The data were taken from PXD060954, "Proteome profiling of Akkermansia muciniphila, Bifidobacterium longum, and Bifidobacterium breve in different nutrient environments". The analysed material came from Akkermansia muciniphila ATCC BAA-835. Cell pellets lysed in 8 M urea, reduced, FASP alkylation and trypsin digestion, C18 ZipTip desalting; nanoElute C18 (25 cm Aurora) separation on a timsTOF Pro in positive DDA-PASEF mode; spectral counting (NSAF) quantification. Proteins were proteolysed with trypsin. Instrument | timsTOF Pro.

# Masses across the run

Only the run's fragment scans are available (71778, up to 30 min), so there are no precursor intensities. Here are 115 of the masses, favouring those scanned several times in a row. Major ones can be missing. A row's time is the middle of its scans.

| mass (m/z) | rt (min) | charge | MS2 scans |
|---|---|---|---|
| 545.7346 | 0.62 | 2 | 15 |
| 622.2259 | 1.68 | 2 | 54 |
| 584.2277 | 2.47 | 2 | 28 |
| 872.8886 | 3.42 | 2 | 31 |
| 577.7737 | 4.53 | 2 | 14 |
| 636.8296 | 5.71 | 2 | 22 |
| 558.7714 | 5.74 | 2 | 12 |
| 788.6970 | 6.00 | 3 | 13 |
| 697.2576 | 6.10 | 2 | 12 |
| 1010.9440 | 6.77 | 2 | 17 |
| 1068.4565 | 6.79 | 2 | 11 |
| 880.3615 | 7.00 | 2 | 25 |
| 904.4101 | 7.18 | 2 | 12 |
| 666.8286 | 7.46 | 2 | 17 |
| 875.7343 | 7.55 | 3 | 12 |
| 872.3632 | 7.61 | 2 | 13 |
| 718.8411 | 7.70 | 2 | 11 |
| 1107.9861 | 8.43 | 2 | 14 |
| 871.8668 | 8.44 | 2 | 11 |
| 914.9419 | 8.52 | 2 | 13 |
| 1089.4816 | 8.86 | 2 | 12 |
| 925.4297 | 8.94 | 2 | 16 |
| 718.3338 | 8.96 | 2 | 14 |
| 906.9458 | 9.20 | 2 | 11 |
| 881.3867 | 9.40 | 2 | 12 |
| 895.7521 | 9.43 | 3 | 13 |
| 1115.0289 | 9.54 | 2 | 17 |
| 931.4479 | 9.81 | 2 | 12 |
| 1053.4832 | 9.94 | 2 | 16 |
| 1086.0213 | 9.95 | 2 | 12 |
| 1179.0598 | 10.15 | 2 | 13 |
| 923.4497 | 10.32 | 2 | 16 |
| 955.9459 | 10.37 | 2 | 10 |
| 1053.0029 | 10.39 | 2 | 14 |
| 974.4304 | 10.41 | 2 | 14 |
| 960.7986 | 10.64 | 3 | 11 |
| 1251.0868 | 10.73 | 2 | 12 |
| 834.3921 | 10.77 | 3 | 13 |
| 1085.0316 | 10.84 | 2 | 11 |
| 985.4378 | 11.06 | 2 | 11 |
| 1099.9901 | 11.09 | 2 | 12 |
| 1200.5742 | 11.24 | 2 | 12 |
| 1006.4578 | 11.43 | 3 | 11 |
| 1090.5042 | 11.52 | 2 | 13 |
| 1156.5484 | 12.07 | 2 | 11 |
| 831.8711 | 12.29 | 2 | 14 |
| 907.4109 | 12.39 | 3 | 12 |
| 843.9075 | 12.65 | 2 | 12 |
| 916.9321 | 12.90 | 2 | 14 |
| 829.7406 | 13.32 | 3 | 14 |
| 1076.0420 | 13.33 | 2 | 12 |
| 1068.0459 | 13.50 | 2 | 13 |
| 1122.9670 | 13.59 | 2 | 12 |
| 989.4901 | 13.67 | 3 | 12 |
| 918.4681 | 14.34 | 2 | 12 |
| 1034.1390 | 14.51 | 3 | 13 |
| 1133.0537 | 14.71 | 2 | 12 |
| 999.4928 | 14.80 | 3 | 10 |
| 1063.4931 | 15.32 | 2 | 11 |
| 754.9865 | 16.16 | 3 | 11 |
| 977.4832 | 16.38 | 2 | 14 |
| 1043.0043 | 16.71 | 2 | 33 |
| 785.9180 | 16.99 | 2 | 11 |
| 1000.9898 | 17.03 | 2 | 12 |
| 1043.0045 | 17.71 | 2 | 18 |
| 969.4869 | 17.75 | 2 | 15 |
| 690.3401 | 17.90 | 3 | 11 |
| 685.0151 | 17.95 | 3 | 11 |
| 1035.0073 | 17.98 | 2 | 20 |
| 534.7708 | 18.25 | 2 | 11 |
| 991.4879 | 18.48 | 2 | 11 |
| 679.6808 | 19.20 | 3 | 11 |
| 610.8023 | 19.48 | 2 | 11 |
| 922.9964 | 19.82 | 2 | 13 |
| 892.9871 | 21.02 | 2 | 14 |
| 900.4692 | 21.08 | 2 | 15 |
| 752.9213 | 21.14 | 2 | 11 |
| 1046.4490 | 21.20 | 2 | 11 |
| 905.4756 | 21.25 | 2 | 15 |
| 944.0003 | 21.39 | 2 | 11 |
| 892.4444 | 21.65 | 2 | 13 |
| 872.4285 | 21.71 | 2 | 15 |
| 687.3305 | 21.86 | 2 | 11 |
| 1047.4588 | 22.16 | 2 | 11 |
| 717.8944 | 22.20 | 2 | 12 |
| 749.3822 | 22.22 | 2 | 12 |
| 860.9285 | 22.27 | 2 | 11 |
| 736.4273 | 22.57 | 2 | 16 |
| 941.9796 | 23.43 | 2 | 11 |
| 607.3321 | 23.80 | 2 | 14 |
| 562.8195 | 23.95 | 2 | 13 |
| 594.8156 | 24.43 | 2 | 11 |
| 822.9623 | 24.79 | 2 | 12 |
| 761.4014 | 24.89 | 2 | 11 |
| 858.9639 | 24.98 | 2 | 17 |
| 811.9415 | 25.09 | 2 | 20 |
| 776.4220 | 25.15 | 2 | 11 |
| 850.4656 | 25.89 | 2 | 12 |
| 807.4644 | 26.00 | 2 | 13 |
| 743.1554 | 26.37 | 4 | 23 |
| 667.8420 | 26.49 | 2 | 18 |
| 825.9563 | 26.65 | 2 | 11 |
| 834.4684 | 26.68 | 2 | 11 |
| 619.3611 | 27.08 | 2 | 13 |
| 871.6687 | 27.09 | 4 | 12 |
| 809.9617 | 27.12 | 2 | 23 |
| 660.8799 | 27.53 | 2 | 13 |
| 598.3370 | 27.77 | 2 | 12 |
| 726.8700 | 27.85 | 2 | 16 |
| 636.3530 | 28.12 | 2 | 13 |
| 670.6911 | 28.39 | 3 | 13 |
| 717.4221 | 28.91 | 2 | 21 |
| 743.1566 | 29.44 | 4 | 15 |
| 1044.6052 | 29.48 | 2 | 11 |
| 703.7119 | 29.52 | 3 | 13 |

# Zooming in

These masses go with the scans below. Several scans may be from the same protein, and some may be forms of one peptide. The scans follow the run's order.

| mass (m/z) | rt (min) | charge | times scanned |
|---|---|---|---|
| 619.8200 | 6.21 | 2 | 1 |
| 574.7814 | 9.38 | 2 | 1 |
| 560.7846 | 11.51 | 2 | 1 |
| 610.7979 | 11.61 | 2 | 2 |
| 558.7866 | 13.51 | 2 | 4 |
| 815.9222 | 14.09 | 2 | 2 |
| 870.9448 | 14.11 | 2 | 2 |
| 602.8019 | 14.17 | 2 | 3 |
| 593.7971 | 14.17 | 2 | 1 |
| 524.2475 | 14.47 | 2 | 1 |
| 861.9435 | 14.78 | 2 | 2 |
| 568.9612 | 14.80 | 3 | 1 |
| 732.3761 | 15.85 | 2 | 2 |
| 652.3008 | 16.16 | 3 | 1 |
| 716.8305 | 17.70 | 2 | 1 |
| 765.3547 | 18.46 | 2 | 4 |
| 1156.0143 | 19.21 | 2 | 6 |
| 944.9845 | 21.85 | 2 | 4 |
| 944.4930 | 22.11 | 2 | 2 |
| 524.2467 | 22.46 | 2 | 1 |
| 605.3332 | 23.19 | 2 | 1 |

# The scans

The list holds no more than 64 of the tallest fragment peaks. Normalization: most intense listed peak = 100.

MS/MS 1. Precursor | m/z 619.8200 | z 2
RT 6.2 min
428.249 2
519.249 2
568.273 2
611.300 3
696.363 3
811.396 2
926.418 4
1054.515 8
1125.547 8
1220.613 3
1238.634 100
Ion assignments: 568.273 is y4; 696.363 is y5; 811.396 is y6; 926.418 is y7; 1054.515 is y8; 1125.547 is y9; 428.249 is b4; 519.249 is y8-NH3++; 611.300 is p-NH3++; 1238.634 is p
Match: LAKDDKETYR
Reliability: 99%
Protein: Chaperone protein HtpG (htpG, B2UP42)

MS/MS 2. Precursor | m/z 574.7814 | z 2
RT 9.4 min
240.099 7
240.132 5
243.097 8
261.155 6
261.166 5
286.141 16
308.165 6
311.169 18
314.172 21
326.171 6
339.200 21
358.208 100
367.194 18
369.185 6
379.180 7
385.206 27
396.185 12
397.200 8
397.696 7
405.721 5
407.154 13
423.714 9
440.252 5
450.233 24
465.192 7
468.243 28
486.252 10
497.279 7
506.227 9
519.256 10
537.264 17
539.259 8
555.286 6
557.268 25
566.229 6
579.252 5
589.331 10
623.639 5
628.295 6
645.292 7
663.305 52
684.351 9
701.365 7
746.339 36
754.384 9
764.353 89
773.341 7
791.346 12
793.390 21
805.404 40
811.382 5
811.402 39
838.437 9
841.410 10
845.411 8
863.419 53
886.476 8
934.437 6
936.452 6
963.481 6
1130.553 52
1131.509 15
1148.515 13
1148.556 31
Ion assignments: 261.155 is y2; 358.208 is y3; 663.305 is y5; 764.353 is y6; 863.419 is y7; 286.141 is b3; 385.206 is b4; 486.252 is b5; 791.346 is b7; 645.292 is y5-H2O; 746.339 is y6-H2O; 845.411 is y7-H2O; 367.194 is b4-H2O; 468.243 is b5-H2O; 773.341 is b7-H2O; 1148.556 is p; 407.154 is internal TSW[Dioxidation]
Match: EGVVTSW[Dioxidation]PNK
Reliability: 90%
Protein: Chaperone protein HtpG (htpG, B2UP42)

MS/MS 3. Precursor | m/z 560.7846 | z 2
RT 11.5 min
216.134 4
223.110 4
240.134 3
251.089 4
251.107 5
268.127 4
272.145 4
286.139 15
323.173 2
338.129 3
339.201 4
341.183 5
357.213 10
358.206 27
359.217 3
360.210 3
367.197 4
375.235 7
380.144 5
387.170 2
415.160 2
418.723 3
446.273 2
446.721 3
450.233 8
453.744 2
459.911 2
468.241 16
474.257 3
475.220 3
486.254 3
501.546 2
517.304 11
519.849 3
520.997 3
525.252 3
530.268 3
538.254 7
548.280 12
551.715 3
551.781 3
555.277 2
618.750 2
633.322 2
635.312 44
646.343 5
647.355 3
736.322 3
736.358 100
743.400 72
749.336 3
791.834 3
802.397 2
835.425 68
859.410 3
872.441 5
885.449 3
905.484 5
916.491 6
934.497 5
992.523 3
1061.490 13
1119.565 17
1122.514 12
Relative to scan 2, the neutral mass is about 27.99 Da lighter. Recurring here: that scan's b3, b5 and y3. Shifted by that mass: scan 2's y5 to 635.312, y6 to 736.358, y7 to 835.425.
Ion assignments: 358.206 is y3; 548.280 is y4; 635.312 is y5; 736.358 is y6; 835.425 is y7; 934.497 is y8; 286.139 is b3; 486.254 is b5; 341.183 is y3-NH3; 530.268 is y4-H2O; 916.491 is y8-H2O; 268.127 is b3-H2O; 367.197 is b4-H2O; 468.241 is b5-H2O; 555.277 is b6-H2O; 551.781 is p-H2O++; 357.213 is internal GVVT
Match: EGVVTSW[Trp->Kynurenin]PNK
Reliability: 90%
Protein: Chaperone protein HtpG (htpG, B2UP42)

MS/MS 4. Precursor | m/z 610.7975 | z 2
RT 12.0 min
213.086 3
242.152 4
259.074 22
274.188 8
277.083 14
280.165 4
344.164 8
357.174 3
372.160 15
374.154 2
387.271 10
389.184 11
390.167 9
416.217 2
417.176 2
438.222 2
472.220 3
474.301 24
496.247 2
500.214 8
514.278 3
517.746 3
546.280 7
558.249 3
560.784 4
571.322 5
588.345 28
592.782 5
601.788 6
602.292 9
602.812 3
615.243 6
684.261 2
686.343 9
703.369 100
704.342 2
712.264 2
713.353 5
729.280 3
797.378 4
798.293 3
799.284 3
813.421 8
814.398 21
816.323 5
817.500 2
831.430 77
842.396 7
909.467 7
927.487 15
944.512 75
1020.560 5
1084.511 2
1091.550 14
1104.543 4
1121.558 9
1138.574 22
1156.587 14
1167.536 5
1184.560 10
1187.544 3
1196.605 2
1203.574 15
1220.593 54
Ion assignments: 274.188 is y2; 387.271 is y3; 474.301 is y4; 588.345 is y5; 703.369 is y6; 831.430 is y7; 416.217 is y7++; 944.512 is y8; 1091.550 is y9; 546.280 is y9++; 277.083 is b2; 390.167 is b3; 571.322 is y5-NH3; 686.343 is y6-NH3; 813.421 is y7-H2O; 814.398 is y7-NH3; 927.487 is y8-NH3; 514.278 is y9-CH4SO++; 213.086 is b2-CH4SO; 259.074 is b2-H2O; 372.160 is b3-H2O; 500.214 is b4-H2O; 615.243 is b5-H2O; 729.280 is b6-H2O; 816.323 is b7-H2O; 601.788 is p-H2O++; 602.292 is p-NH3++; 1220.593 is p; 357.174 is internal LQD; 389.184 is internal M[Oxidation]LQ
Match: EM[Oxidation]LQDNSLVR
Reliability: 99%
Protein: Chaperone protein HtpG (htpG, B2UP42)

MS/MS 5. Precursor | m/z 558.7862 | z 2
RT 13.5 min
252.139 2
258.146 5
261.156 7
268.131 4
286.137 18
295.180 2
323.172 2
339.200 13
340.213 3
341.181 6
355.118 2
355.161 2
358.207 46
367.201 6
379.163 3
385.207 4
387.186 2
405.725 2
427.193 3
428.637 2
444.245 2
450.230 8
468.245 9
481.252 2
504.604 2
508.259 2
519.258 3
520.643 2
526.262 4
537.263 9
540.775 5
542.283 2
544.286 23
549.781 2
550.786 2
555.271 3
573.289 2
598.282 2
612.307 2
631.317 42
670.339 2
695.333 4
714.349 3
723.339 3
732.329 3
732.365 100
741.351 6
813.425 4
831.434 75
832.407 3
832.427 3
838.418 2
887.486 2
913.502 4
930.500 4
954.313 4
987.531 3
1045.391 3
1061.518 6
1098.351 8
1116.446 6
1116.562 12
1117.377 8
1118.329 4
Against scan 3, this peptide measures about 4.00 Da lighter. Shared peaks include that scan's b3 and y3. Moved by the same mass: scan 3's y4 to 544.286, y5 to 631.317, y6 to 732.365, y7 to 831.434, y8 to 930.500.
Ion assignments: 261.156 is y2; 358.207 is y3; 544.286 is y4; 631.317 is y5; 732.365 is y6; 831.434 is y7; 930.500 is y8; 987.531 is y9; 286.137 is b3; 385.207 is b4; 573.289 is b6; 341.181 is y3-NH3; 714.349 is y6-H2O; 813.425 is y7-H2O; 268.131 is b3-H2O; 367.201 is b4-H2O; 468.245 is b5-H2O; 555.271 is b6-H2O; 741.351 is b7-H2O; 258.146 is a3; 549.781 is p-H2O++; 1116.562 is p
Match: EGVVTSWPNK
Reliability: 99%
Protein: Chaperone protein HtpG (htpG, B2UP42)

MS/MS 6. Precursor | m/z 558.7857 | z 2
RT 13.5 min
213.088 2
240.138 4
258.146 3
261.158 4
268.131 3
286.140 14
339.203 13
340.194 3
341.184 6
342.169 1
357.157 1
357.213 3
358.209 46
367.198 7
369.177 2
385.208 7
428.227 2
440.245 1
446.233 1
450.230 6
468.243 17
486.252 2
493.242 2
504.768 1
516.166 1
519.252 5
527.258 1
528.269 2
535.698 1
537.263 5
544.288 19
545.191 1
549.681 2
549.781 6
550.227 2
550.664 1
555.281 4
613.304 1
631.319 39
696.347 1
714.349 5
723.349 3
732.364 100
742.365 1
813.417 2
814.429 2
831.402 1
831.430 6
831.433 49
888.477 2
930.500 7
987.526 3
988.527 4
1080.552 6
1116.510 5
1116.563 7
The same precursor as scan 5 and at about the same time. Shared peaks include scan 5's y2, y3, y4, y5, y6, y7, y8 and y9.
Ion assignments: 261.158 is y2; 358.209 is y3; 544.288 is y4; 631.319 is y5; 732.364 is y6; 831.433 is y7; 930.500 is y8; 987.526 is y9; 286.140 is b3; 385.208 is b4; 486.252 is b5; 341.184 is y3-NH3; 527.258 is y4-NH3; 613.304 is y5-H2O; 714.349 is y6-H2O; 813.417 is y7-H2O; 268.131 is b3-H2O; 367.198 is b4-H2O; 468.243 is b5-H2O; 555.281 is b6-H2O; 258.146 is a3; 357.213 is a4; 549.781 is p-H2O++; 1116.563 is p; 988.527 is y9 isotope
Match: EGVVTSWPNK
Reliability: 99%
Protein: Chaperone protein HtpG (htpG, B2UP42)

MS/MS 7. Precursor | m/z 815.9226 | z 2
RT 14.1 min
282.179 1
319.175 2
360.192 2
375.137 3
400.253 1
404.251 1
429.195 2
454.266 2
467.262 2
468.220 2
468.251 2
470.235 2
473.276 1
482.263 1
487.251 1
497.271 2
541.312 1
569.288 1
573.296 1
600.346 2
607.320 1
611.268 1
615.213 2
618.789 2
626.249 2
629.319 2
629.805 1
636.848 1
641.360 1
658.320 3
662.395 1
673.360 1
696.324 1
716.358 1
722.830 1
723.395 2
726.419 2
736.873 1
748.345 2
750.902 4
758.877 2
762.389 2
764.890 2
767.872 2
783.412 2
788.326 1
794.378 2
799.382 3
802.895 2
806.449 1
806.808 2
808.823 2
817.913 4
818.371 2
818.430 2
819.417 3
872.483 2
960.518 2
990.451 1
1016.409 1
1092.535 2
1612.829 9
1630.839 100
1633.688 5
Ion assignments: 404.251 is y4; 872.483 is y8; 673.360 is y12++; 573.296 is b6; 468.251 is b5-H2O; 1630.839 is p
Match: EGVVTSWPNKESLGK
Reliability: 90%
Protein: Chaperone protein HtpG (htpG, B2UP42)

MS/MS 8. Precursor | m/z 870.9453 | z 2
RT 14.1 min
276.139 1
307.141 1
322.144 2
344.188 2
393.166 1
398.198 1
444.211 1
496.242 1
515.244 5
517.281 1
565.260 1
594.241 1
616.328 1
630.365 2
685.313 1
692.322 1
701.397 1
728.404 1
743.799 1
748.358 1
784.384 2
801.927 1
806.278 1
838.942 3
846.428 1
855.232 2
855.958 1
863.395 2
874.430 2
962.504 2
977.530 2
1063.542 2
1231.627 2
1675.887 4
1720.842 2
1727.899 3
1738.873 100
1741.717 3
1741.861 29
Ion assignments: 517.281 is y5; 630.365 is y6; 701.397 is y7; 977.530 is y9; 276.139 is b2
Match: M[Oxidation]KEGQTAIYALTGPSR selected as M+2
Reliability: 80%
Lower-ranked matches: something unlisted, probability 20%
Protein: Chaperone protein HtpG (htpG, B2UP42), if the peptide is right

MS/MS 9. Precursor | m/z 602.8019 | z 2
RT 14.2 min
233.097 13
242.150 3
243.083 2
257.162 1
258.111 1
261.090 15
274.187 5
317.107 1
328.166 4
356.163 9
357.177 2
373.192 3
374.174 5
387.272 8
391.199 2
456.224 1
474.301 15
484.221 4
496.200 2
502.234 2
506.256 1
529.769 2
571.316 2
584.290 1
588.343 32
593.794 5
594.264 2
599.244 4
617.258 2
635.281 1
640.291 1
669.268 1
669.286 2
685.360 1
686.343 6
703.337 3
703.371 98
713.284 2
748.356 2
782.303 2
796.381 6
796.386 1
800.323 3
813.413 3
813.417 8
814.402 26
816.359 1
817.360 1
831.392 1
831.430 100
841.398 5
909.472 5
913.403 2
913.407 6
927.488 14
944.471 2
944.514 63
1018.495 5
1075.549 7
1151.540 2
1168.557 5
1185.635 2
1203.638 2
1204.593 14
Compared with scan 4, this peptide measures about 15.99 Da lighter. The peaks in common include scan 4's y2, y3, y4, y5, y6, y7 and y8. Shifted by that mass: scan 4's b2 to 261.090, b3 to 374.174, y9 to 1075.549.
Ion assignments: 274.187 is y2; 387.272 is y3; 474.301 is y4; 588.343 is y5; 703.371 is y6; 831.430 is y7; 944.514 is y8; 1075.549 is y9; 261.090 is b2; 374.174 is b3; 502.234 is b4; 617.258 is b5; 257.162 is y2-NH3; 571.316 is y5-NH3; 685.360 is y6-H2O; 686.343 is y6-NH3; 813.417 is y7-H2O; 814.402 is y7-NH3; 927.488 is y8-NH3; 529.769 is y9-NH3++; 243.083 is b2-H2O; 356.163 is b3-H2O; 484.221 is b4-H2O; 599.244 is b5-H2O; 713.284 is b6-H2O; 800.323 is b7-H2O; 913.407 is b8-H2O; 233.097 is a2; 593.794 is p-H2O++; 1204.593 is p; 242.150 is internal LQ; 317.107 is internal DNS; 357.177 is internal LQD; 373.192 is internal MLQ
Match: EMLQDNSLVR
Reliability: 99%
Protein: Chaperone protein HtpG (htpG, B2UP42)

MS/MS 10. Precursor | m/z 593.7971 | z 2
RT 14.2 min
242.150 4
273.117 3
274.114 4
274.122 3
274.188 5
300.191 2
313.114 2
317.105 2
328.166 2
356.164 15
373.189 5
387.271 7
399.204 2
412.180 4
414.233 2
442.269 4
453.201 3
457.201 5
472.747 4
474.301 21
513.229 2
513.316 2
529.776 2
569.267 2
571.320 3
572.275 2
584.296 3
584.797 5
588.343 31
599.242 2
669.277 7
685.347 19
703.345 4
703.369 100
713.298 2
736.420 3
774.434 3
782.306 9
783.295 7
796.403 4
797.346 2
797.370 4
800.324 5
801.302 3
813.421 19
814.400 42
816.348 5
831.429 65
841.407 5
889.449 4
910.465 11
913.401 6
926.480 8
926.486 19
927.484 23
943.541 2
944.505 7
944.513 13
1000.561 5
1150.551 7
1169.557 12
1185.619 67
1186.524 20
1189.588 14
Relative to scan 9, this peptide measures about 18.01 Da lighter. The peaks in common include scan 9's y2, y3, y4, y5, y6, y7 and y8. Moved by the same mass: scan 9's b3 to 356.164, b5 to 599.242.
Ion assignments: 274.188 is y2; 387.271 is y3; 474.301 is y4; 588.343 is y5; 703.369 is y6; 831.429 is y7; 944.513 is y8; 356.164 is b3; 599.242 is b5; 713.298 is b6; 800.324 is b7; 913.401 is b8; 571.320 is y5-NH3; 813.421 is y7-H2O; 814.400 is y7-NH3; 927.484 is y8-NH3; 529.776 is y9-NH3++; 782.306 is b7-H2O; 783.295 is b7-NH3; 328.166 is a3; 584.797 is p-H2O++; 242.150 is internal LQ; 300.191 is internal SLV; 373.189 is internal MLQ; 414.233 is internal NSLV
Match: [Glu->pyro-Glu]-EMLQDNSLVR
Reliability: 75%
Lower-ranked matches: something unlisted, probability 25%
Protein: Chaperone protein HtpG (htpG, B2UP42), if the peptide is right

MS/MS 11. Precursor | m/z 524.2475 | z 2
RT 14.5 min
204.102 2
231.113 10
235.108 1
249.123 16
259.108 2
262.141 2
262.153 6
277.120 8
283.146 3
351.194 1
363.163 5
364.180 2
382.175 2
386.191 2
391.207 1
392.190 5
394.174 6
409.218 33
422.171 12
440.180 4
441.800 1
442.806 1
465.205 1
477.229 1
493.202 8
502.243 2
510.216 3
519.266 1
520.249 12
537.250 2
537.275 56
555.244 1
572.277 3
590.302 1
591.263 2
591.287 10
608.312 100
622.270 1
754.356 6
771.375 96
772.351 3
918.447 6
Ion assignments: 262.153 is y2; 409.218 is y3; 537.275 is y4; 608.312 is y5; 771.375 is y6; 386.191 is y6++; 918.447 is y7; 277.120 is b2; 440.180 is b3; 391.207 is y3-H2O; 392.190 is y3-NH3; 519.266 is y4-H2O; 520.249 is y4-NH3; 590.302 is y5-H2O; 591.287 is y5-NH3; 754.356 is y6-NH3; 259.108 is b2-H2O; 422.171 is b3-H2O; 493.202 is b4-H2O; 249.123 is a2; 235.108 is internal YA; 363.163 is internal YAQ; 382.175 is internal FYA
Match: EFYAQFSR
Reliability: 99%
Protein: Chaperone protein HtpG (htpG, B2UP42)

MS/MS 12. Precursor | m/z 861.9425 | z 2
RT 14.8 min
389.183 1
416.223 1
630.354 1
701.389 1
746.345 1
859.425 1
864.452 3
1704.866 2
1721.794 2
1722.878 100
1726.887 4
Ion assignments: 416.223 is y4; 630.354 is y6; 701.389 is y7; 864.452 is y8; 389.183 is b3; 746.345 is b7; 859.425 is b8; 1722.878 is p
Match: MKEGQTAIYALTGPSR
Reliability: 90%
Protein: Chaperone protein HtpG (htpG, B2UP42)

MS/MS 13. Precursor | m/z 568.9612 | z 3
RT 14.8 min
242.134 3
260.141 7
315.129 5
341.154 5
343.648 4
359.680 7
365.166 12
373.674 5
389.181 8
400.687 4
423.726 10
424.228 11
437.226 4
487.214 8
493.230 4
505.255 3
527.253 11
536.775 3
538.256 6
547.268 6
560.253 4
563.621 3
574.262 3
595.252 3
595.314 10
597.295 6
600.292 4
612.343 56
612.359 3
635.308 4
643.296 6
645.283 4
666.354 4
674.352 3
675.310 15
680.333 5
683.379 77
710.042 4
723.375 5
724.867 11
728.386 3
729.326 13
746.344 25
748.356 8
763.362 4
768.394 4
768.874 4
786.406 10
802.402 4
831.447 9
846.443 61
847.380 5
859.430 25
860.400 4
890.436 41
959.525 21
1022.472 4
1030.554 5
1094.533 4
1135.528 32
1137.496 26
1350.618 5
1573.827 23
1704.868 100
Compared with scan 12, the neutral mass is about 18.01 Da lighter. Recurring here: that scan's b3, b7 and b8. Shifted by that mass: scan 12's y6 to 612.343, y7 to 683.379, y8 to 846.443.
Ion assignments: 612.343 is y6; 683.379 is y7; 846.443 is y8; 423.726 is y8++; 959.525 is y9; 1030.554 is y10; 723.375 is y14++; 1573.827 is y15; 260.141 is b2; 389.181 is b3; 574.262 is b5; 675.310 is b6; 746.344 is b7; 373.674 is b7++; 859.430 is b8; 547.268 is b10++; 595.314 is y6-NH3; 666.354 is y7-NH3; 729.326 is b7-NH3; 365.166 is b7-NH3++; 1704.868 is p; 315.129 is internal EGQ
Match: MKEGQTAIYALT[Dehydrated]GPSR
Reliability: 50%
Lower-ranked matches: MKEGQTAIYALTGPS[Dehydrated]R, probability 35%; something unlisted, probability 15%
Protein: Chaperone protein HtpG (htpG, B2UP42)

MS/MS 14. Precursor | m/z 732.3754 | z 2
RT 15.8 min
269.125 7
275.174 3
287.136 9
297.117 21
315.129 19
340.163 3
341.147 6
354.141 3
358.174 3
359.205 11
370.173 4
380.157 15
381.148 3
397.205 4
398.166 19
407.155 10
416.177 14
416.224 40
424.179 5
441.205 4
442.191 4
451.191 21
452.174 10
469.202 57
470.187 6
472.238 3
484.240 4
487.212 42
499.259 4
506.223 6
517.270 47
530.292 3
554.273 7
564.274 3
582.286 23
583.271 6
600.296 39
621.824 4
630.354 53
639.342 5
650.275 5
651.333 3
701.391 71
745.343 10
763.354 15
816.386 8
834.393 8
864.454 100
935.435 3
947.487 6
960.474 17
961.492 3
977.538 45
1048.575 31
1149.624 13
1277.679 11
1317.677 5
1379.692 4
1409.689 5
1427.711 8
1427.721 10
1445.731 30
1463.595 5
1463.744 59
Compared with scan 12, the neutral mass is about 259.13 Da lighter. The peaks in common include that scan's y4, y6, y7 and y8. Moved by the same mass: scan 12's b7 to 487.212 (b5 here), b8 to 600.296 (b6 here).
Ion assignments: 359.205 is y3; 416.224 is y4; 517.270 is y5; 630.354 is y6; 701.391 is y7; 864.454 is y8; 977.538 is y9; 1048.575 is y10; 1149.624 is y11; 1277.679 is y12; 639.342 is y12++; 315.129 is b3; 416.177 is b4; 487.212 is b5; 600.296 is b6; 763.354 is b7; 834.393 is b8; 947.487 is b9; 499.259 is y5-H2O; 1317.677 is y13-NH3; 297.117 is b3-H2O; 398.166 is b4-H2O; 469.202 is b5-H2O; 470.187 is b5-NH3; 582.286 is b6-H2O; 583.271 is b6-NH3; 745.343 is b7-H2O; 816.386 is b8-H2O; 287.136 is a3; 1463.744 is p
Match: EGQTAIYALTGPSR
Reliability: 99%
Protein: Chaperone protein HtpG (htpG, B2UP42)
Probable co-eluting peptide: DYQVPEGFPGATGK, charge 2, m/z 733.35; its peaks: 407.155 is b3; 506.223 is b4; 530.292 is y6; 960.474 is y10

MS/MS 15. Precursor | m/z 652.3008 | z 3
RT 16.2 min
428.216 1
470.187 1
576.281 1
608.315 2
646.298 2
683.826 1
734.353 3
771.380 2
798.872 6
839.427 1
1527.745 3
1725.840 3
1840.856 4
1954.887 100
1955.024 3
Ion assignments: 608.315 is y5; 771.380 is y6; 683.826 is y10++; 734.353 is y11++; 798.872 is y12++; 470.187 is b4-H2O; 646.298 is p-H2O+++; 1954.887 is p
Match: DDKETYREFYAQFSR
Reliability: 90%
Protein: Chaperone protein HtpG (htpG, B2UP42)

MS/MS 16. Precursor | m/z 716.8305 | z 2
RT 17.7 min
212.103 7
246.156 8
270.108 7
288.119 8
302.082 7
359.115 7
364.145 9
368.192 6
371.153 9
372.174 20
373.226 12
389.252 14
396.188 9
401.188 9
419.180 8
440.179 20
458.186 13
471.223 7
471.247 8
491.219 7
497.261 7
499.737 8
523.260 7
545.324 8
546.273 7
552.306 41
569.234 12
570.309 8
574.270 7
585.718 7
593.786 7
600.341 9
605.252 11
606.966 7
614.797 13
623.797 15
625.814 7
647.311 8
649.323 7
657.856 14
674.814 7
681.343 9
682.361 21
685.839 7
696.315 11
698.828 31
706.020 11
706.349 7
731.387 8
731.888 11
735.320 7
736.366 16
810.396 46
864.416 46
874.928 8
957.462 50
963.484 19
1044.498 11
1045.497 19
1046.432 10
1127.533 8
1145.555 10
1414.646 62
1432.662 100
Ion assignments: 389.252 is y3; 552.306 is y4; 681.343 is y5; 810.396 is y6; 957.462 is y7; 1044.498 is y8; 1145.555 is y9; 623.797 is y10++; 288.119 is b3; 1127.533 is y9-H2O; 614.797 is y10-H2O++; 270.108 is b3-H2O; 371.153 is b4-H2O; 458.186 is b5-H2O; 605.252 is b6-H2O; 1432.662 is p
Match: GETTSFEEYLTR
Reliability: 50%
Lower-ranked matches: GETTSFEEYITR, probability 50%
Protein: Chaperone protein HtpG (htpG, B2UP42)

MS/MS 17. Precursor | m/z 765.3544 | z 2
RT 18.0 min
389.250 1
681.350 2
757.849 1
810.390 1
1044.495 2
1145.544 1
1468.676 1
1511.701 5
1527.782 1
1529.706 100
Ion assignments: 389.250 is y3; 681.350 is y5; 810.390 is y6; 1044.495 is y8; 1145.544 is y9; 1529.706 is p
Match: PGETTSFEEYLTR
Reliability: 90%
Protein: Chaperone protein HtpG (htpG, B2UP42)

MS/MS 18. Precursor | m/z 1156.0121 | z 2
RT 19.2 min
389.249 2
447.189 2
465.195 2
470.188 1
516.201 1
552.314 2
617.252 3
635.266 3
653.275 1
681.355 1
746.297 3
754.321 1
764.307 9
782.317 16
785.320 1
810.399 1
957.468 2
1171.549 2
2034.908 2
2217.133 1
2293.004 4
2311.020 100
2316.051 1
Against scan 17, the neutral mass is about 781.32 Da heavier. Shared peaks include that scan's y3, y5 and y6.
Ion assignments: 389.249 is y3; 552.314 is y4; 681.355 is y5; 810.399 is y6; 957.468 is y7; 2034.908 is y18; 465.195 is b4; 653.275 is b6; 782.317 is b7; 447.189 is b4-H2O; 635.266 is b6-H2O; 764.307 is b7-H2O; 754.321 is a7; 2311.020 is p
Match: FESTSTEPGETTSFEEYLTR
Reliability: 90%
Protein: Chaperone protein HtpG (htpG, B2UP42)

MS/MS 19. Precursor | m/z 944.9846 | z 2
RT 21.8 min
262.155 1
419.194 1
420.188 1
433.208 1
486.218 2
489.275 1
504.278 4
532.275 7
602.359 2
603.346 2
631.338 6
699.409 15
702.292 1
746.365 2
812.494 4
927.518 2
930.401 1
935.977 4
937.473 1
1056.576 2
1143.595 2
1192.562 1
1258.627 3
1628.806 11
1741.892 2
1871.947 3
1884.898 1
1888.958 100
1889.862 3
Ion assignments: 262.155 is y2; 489.275 is y4; 602.359 is y5; 699.409 is y6; 812.494 is y7; 927.518 is y8; 1056.576 is y9; 1143.595 is y10; 1258.627 is y11; 1628.806 is y15; 1741.892 is y16; 433.208 is b4; 532.275 is b5; 631.338 is b6; 746.365 is b7; 504.278 is a5; 603.346 is a6; 935.977 is p-H2O++; 1888.958 is p
Match: FLN[Deamidated]GVVDSEDLPLNISR
Reliability: 95%
Protein: Chaperone protein HtpG (htpG, B2UP42)

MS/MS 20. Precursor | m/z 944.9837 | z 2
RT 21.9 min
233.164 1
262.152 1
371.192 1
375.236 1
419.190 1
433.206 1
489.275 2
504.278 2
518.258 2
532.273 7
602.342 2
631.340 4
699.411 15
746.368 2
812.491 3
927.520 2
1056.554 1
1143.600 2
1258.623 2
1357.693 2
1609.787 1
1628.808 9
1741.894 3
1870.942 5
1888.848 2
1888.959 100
The same precursor as scan 19 and at about the same time. Recurring here: that scan's y6, y7, y8, y9, y10, y11, y15 and y16.
Ion assignments: 262.152 is y2; 375.236 is y3; 489.275 is y4; 699.411 is y6; 812.491 is y7; 927.520 is y8; 1056.554 is y9; 1143.600 is y10; 1258.623 is y11; 1357.693 is y12; 1628.808 is y15; 1741.894 is y16; 433.206 is b4; 532.273 is b5; 631.340 is b6; 746.368 is b7; 1609.787 is b15-H2O; 233.164 is a2; 504.278 is a5; 1888.959 is p; 371.192 is internal N[Deamidated]GVV
Match: FLN[Deamidated]GVVDSEDLPLNISR
Reliability: 98%
Protein: Chaperone protein HtpG (htpG, B2UP42)

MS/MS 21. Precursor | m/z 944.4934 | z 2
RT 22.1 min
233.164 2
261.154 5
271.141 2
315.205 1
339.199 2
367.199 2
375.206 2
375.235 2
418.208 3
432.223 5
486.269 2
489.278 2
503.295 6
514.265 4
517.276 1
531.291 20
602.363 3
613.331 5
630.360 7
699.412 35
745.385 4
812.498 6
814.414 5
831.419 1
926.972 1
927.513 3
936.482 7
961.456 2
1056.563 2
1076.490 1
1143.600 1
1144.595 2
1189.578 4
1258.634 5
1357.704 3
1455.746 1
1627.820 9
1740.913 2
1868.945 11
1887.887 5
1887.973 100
Against scan 20, this peptide measures about 0.98 Da lighter. Recurring here: that scan's y4, y6, y7, y8, y9, y10, y11 and y12. Shifted by that mass: that scan's b4 to 432.223, b5 to 531.291, b6 to 630.360, b7 to 745.385, y15 to 1627.820.
Ion assignments: 375.235 is y3; 489.278 is y4; 602.363 is y5; 699.412 is y6; 812.498 is y7; 927.513 is y8; 1056.563 is y9; 1143.600 is y10; 1258.634 is y11; 1357.704 is y12; 1627.820 is y15; 814.414 is y15++; 1740.913 is y16; 375.206 is b3; 432.223 is b4; 531.291 is b5; 630.360 is b6; 745.385 is b7; 961.456 is b9; 1076.490 is b10; 1189.578 is b11; 514.265 is b5-NH3; 613.331 is b6-NH3; 233.164 is a2; 503.295 is a5; 1887.973 is p; 271.141 is internal NGV
Match: FLNGVVDSEDLPLNISR
Reliability: 99%
Protein: Chaperone protein HtpG (htpG, B2UP42)

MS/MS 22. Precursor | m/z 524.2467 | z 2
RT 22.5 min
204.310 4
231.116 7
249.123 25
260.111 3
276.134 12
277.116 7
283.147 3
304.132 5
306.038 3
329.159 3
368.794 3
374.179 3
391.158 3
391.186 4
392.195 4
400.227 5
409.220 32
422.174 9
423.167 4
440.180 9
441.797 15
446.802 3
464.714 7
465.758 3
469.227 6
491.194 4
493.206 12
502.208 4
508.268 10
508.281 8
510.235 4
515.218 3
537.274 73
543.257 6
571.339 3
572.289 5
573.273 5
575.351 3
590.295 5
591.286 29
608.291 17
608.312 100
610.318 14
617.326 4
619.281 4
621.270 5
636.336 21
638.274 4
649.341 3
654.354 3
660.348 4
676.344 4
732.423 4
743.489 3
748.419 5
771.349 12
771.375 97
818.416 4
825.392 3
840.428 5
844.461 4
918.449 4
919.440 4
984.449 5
Same precursor as scan 11, but 8 min later. Recurring here: scan 11's b2, b3, y3, y4, y5, y6 and y7.
Ion assignments: 409.220 is y3; 537.274 is y4; 608.312 is y5; 771.375 is y6; 918.449 is y7; 277.116 is b2; 440.180 is b3; 392.195 is y3-NH3; 590.295 is y5-H2O; 591.286 is y5-NH3; 422.174 is b3-H2O; 493.206 is b4-H2O; 621.270 is b5-H2O; 249.123 is a2; 276.134 is internal QF; 510.235 is internal FYAQ
Match: EFYAQFSR
Reliability: 99%
Protein: Chaperone protein HtpG (htpG, B2UP42)

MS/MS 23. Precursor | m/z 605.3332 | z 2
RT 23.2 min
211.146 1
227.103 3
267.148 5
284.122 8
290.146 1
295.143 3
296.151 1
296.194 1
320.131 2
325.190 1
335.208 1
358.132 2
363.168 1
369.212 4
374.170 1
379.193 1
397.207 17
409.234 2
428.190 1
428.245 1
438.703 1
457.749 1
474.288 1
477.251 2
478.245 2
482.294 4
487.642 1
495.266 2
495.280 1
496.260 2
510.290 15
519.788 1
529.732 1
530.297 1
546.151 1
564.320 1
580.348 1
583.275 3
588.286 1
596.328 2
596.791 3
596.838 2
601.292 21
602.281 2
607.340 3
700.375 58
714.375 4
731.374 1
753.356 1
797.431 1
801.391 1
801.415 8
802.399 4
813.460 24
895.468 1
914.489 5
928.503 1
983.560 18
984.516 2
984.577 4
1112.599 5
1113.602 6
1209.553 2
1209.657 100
Ion assignments: 474.288 is y3; 700.375 is y5; 813.460 is y6; 983.560 is y8; 1112.599 is y9; 227.103 is b2; 284.122 is b3; 397.207 is b4; 510.290 is b5; 607.340 is b6; 379.193 is b4-H2O; 369.212 is a4; 482.294 is a5; 596.328 is p-H2O++; 1209.657 is p; 1113.602 is y9 isotope
Match: PEGLLPEWLR
Reliability: 99%
Protein: Chaperone protein HtpG (htpG, B2UP42)

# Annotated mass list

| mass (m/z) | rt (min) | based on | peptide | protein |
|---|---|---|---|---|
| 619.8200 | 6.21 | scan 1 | LAKDDKETYR | htpG |
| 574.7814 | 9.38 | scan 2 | EGVVTSW[Dioxidation]PNK | htpG |
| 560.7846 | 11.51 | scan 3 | EGVVTSW[Trp->Kynurenin]PNK | htpG |
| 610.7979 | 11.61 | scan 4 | EM[Oxidation]LQDNSLVR | htpG |
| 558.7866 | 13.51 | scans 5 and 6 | EGVVTSWPNK | htpG |
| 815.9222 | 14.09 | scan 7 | EGVVTSWPNKESLGK | htpG |
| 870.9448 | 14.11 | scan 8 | M[Oxidation]KEGQTAIYALTGPSR selected as M+2 (uncertain) | htpG, if the peptide is right |
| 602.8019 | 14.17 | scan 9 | EMLQDNSLVR | htpG |
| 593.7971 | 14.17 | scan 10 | [Glu->pyro-Glu]-EMLQDNSLVR (uncertain) | htpG, if the peptide is right |
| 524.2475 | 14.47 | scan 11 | EFYAQFSR | htpG |
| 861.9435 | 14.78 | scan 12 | MKEGQTAIYALTGPSR | htpG |
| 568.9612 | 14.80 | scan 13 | MKEGQTAIYALT[Dehydrated]GPSR (site uncertain) | htpG |
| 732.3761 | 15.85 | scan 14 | EGQTAIYALTGPSR | htpG |
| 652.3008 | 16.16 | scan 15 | DDKETYREFYAQFSR | htpG |
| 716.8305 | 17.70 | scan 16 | GETTSFEEYLTR (I or L uncertain) | htpG |
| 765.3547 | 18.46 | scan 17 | PGETTSFEEYLTR | htpG |
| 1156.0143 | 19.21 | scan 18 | FESTSTEPGETTSFEEYLTR | htpG |
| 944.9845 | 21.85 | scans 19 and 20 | FLN[Deamidated]GVVDSEDLPLNISR | htpG |
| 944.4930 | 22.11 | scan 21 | FLNGVVDSEDLPLNISR | htpG |
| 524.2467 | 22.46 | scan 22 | EFYAQFSR | htpG |
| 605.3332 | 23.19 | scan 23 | PEGLLPEWLR | htpG |

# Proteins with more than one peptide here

- Scans 1, 2, 3, 4, 5, 6, 7, 9, 11, 12, 13, 14, 15, 16, 17, 18, 19, 20, 21, 22 and 23: 13 peptides of Chaperone protein HtpG (htpG, B2UP42). These scans cover residues 297-333, 350-367, 371-385 and 389-424 of its 613 residues. Scans 8 and 10 may belong here too.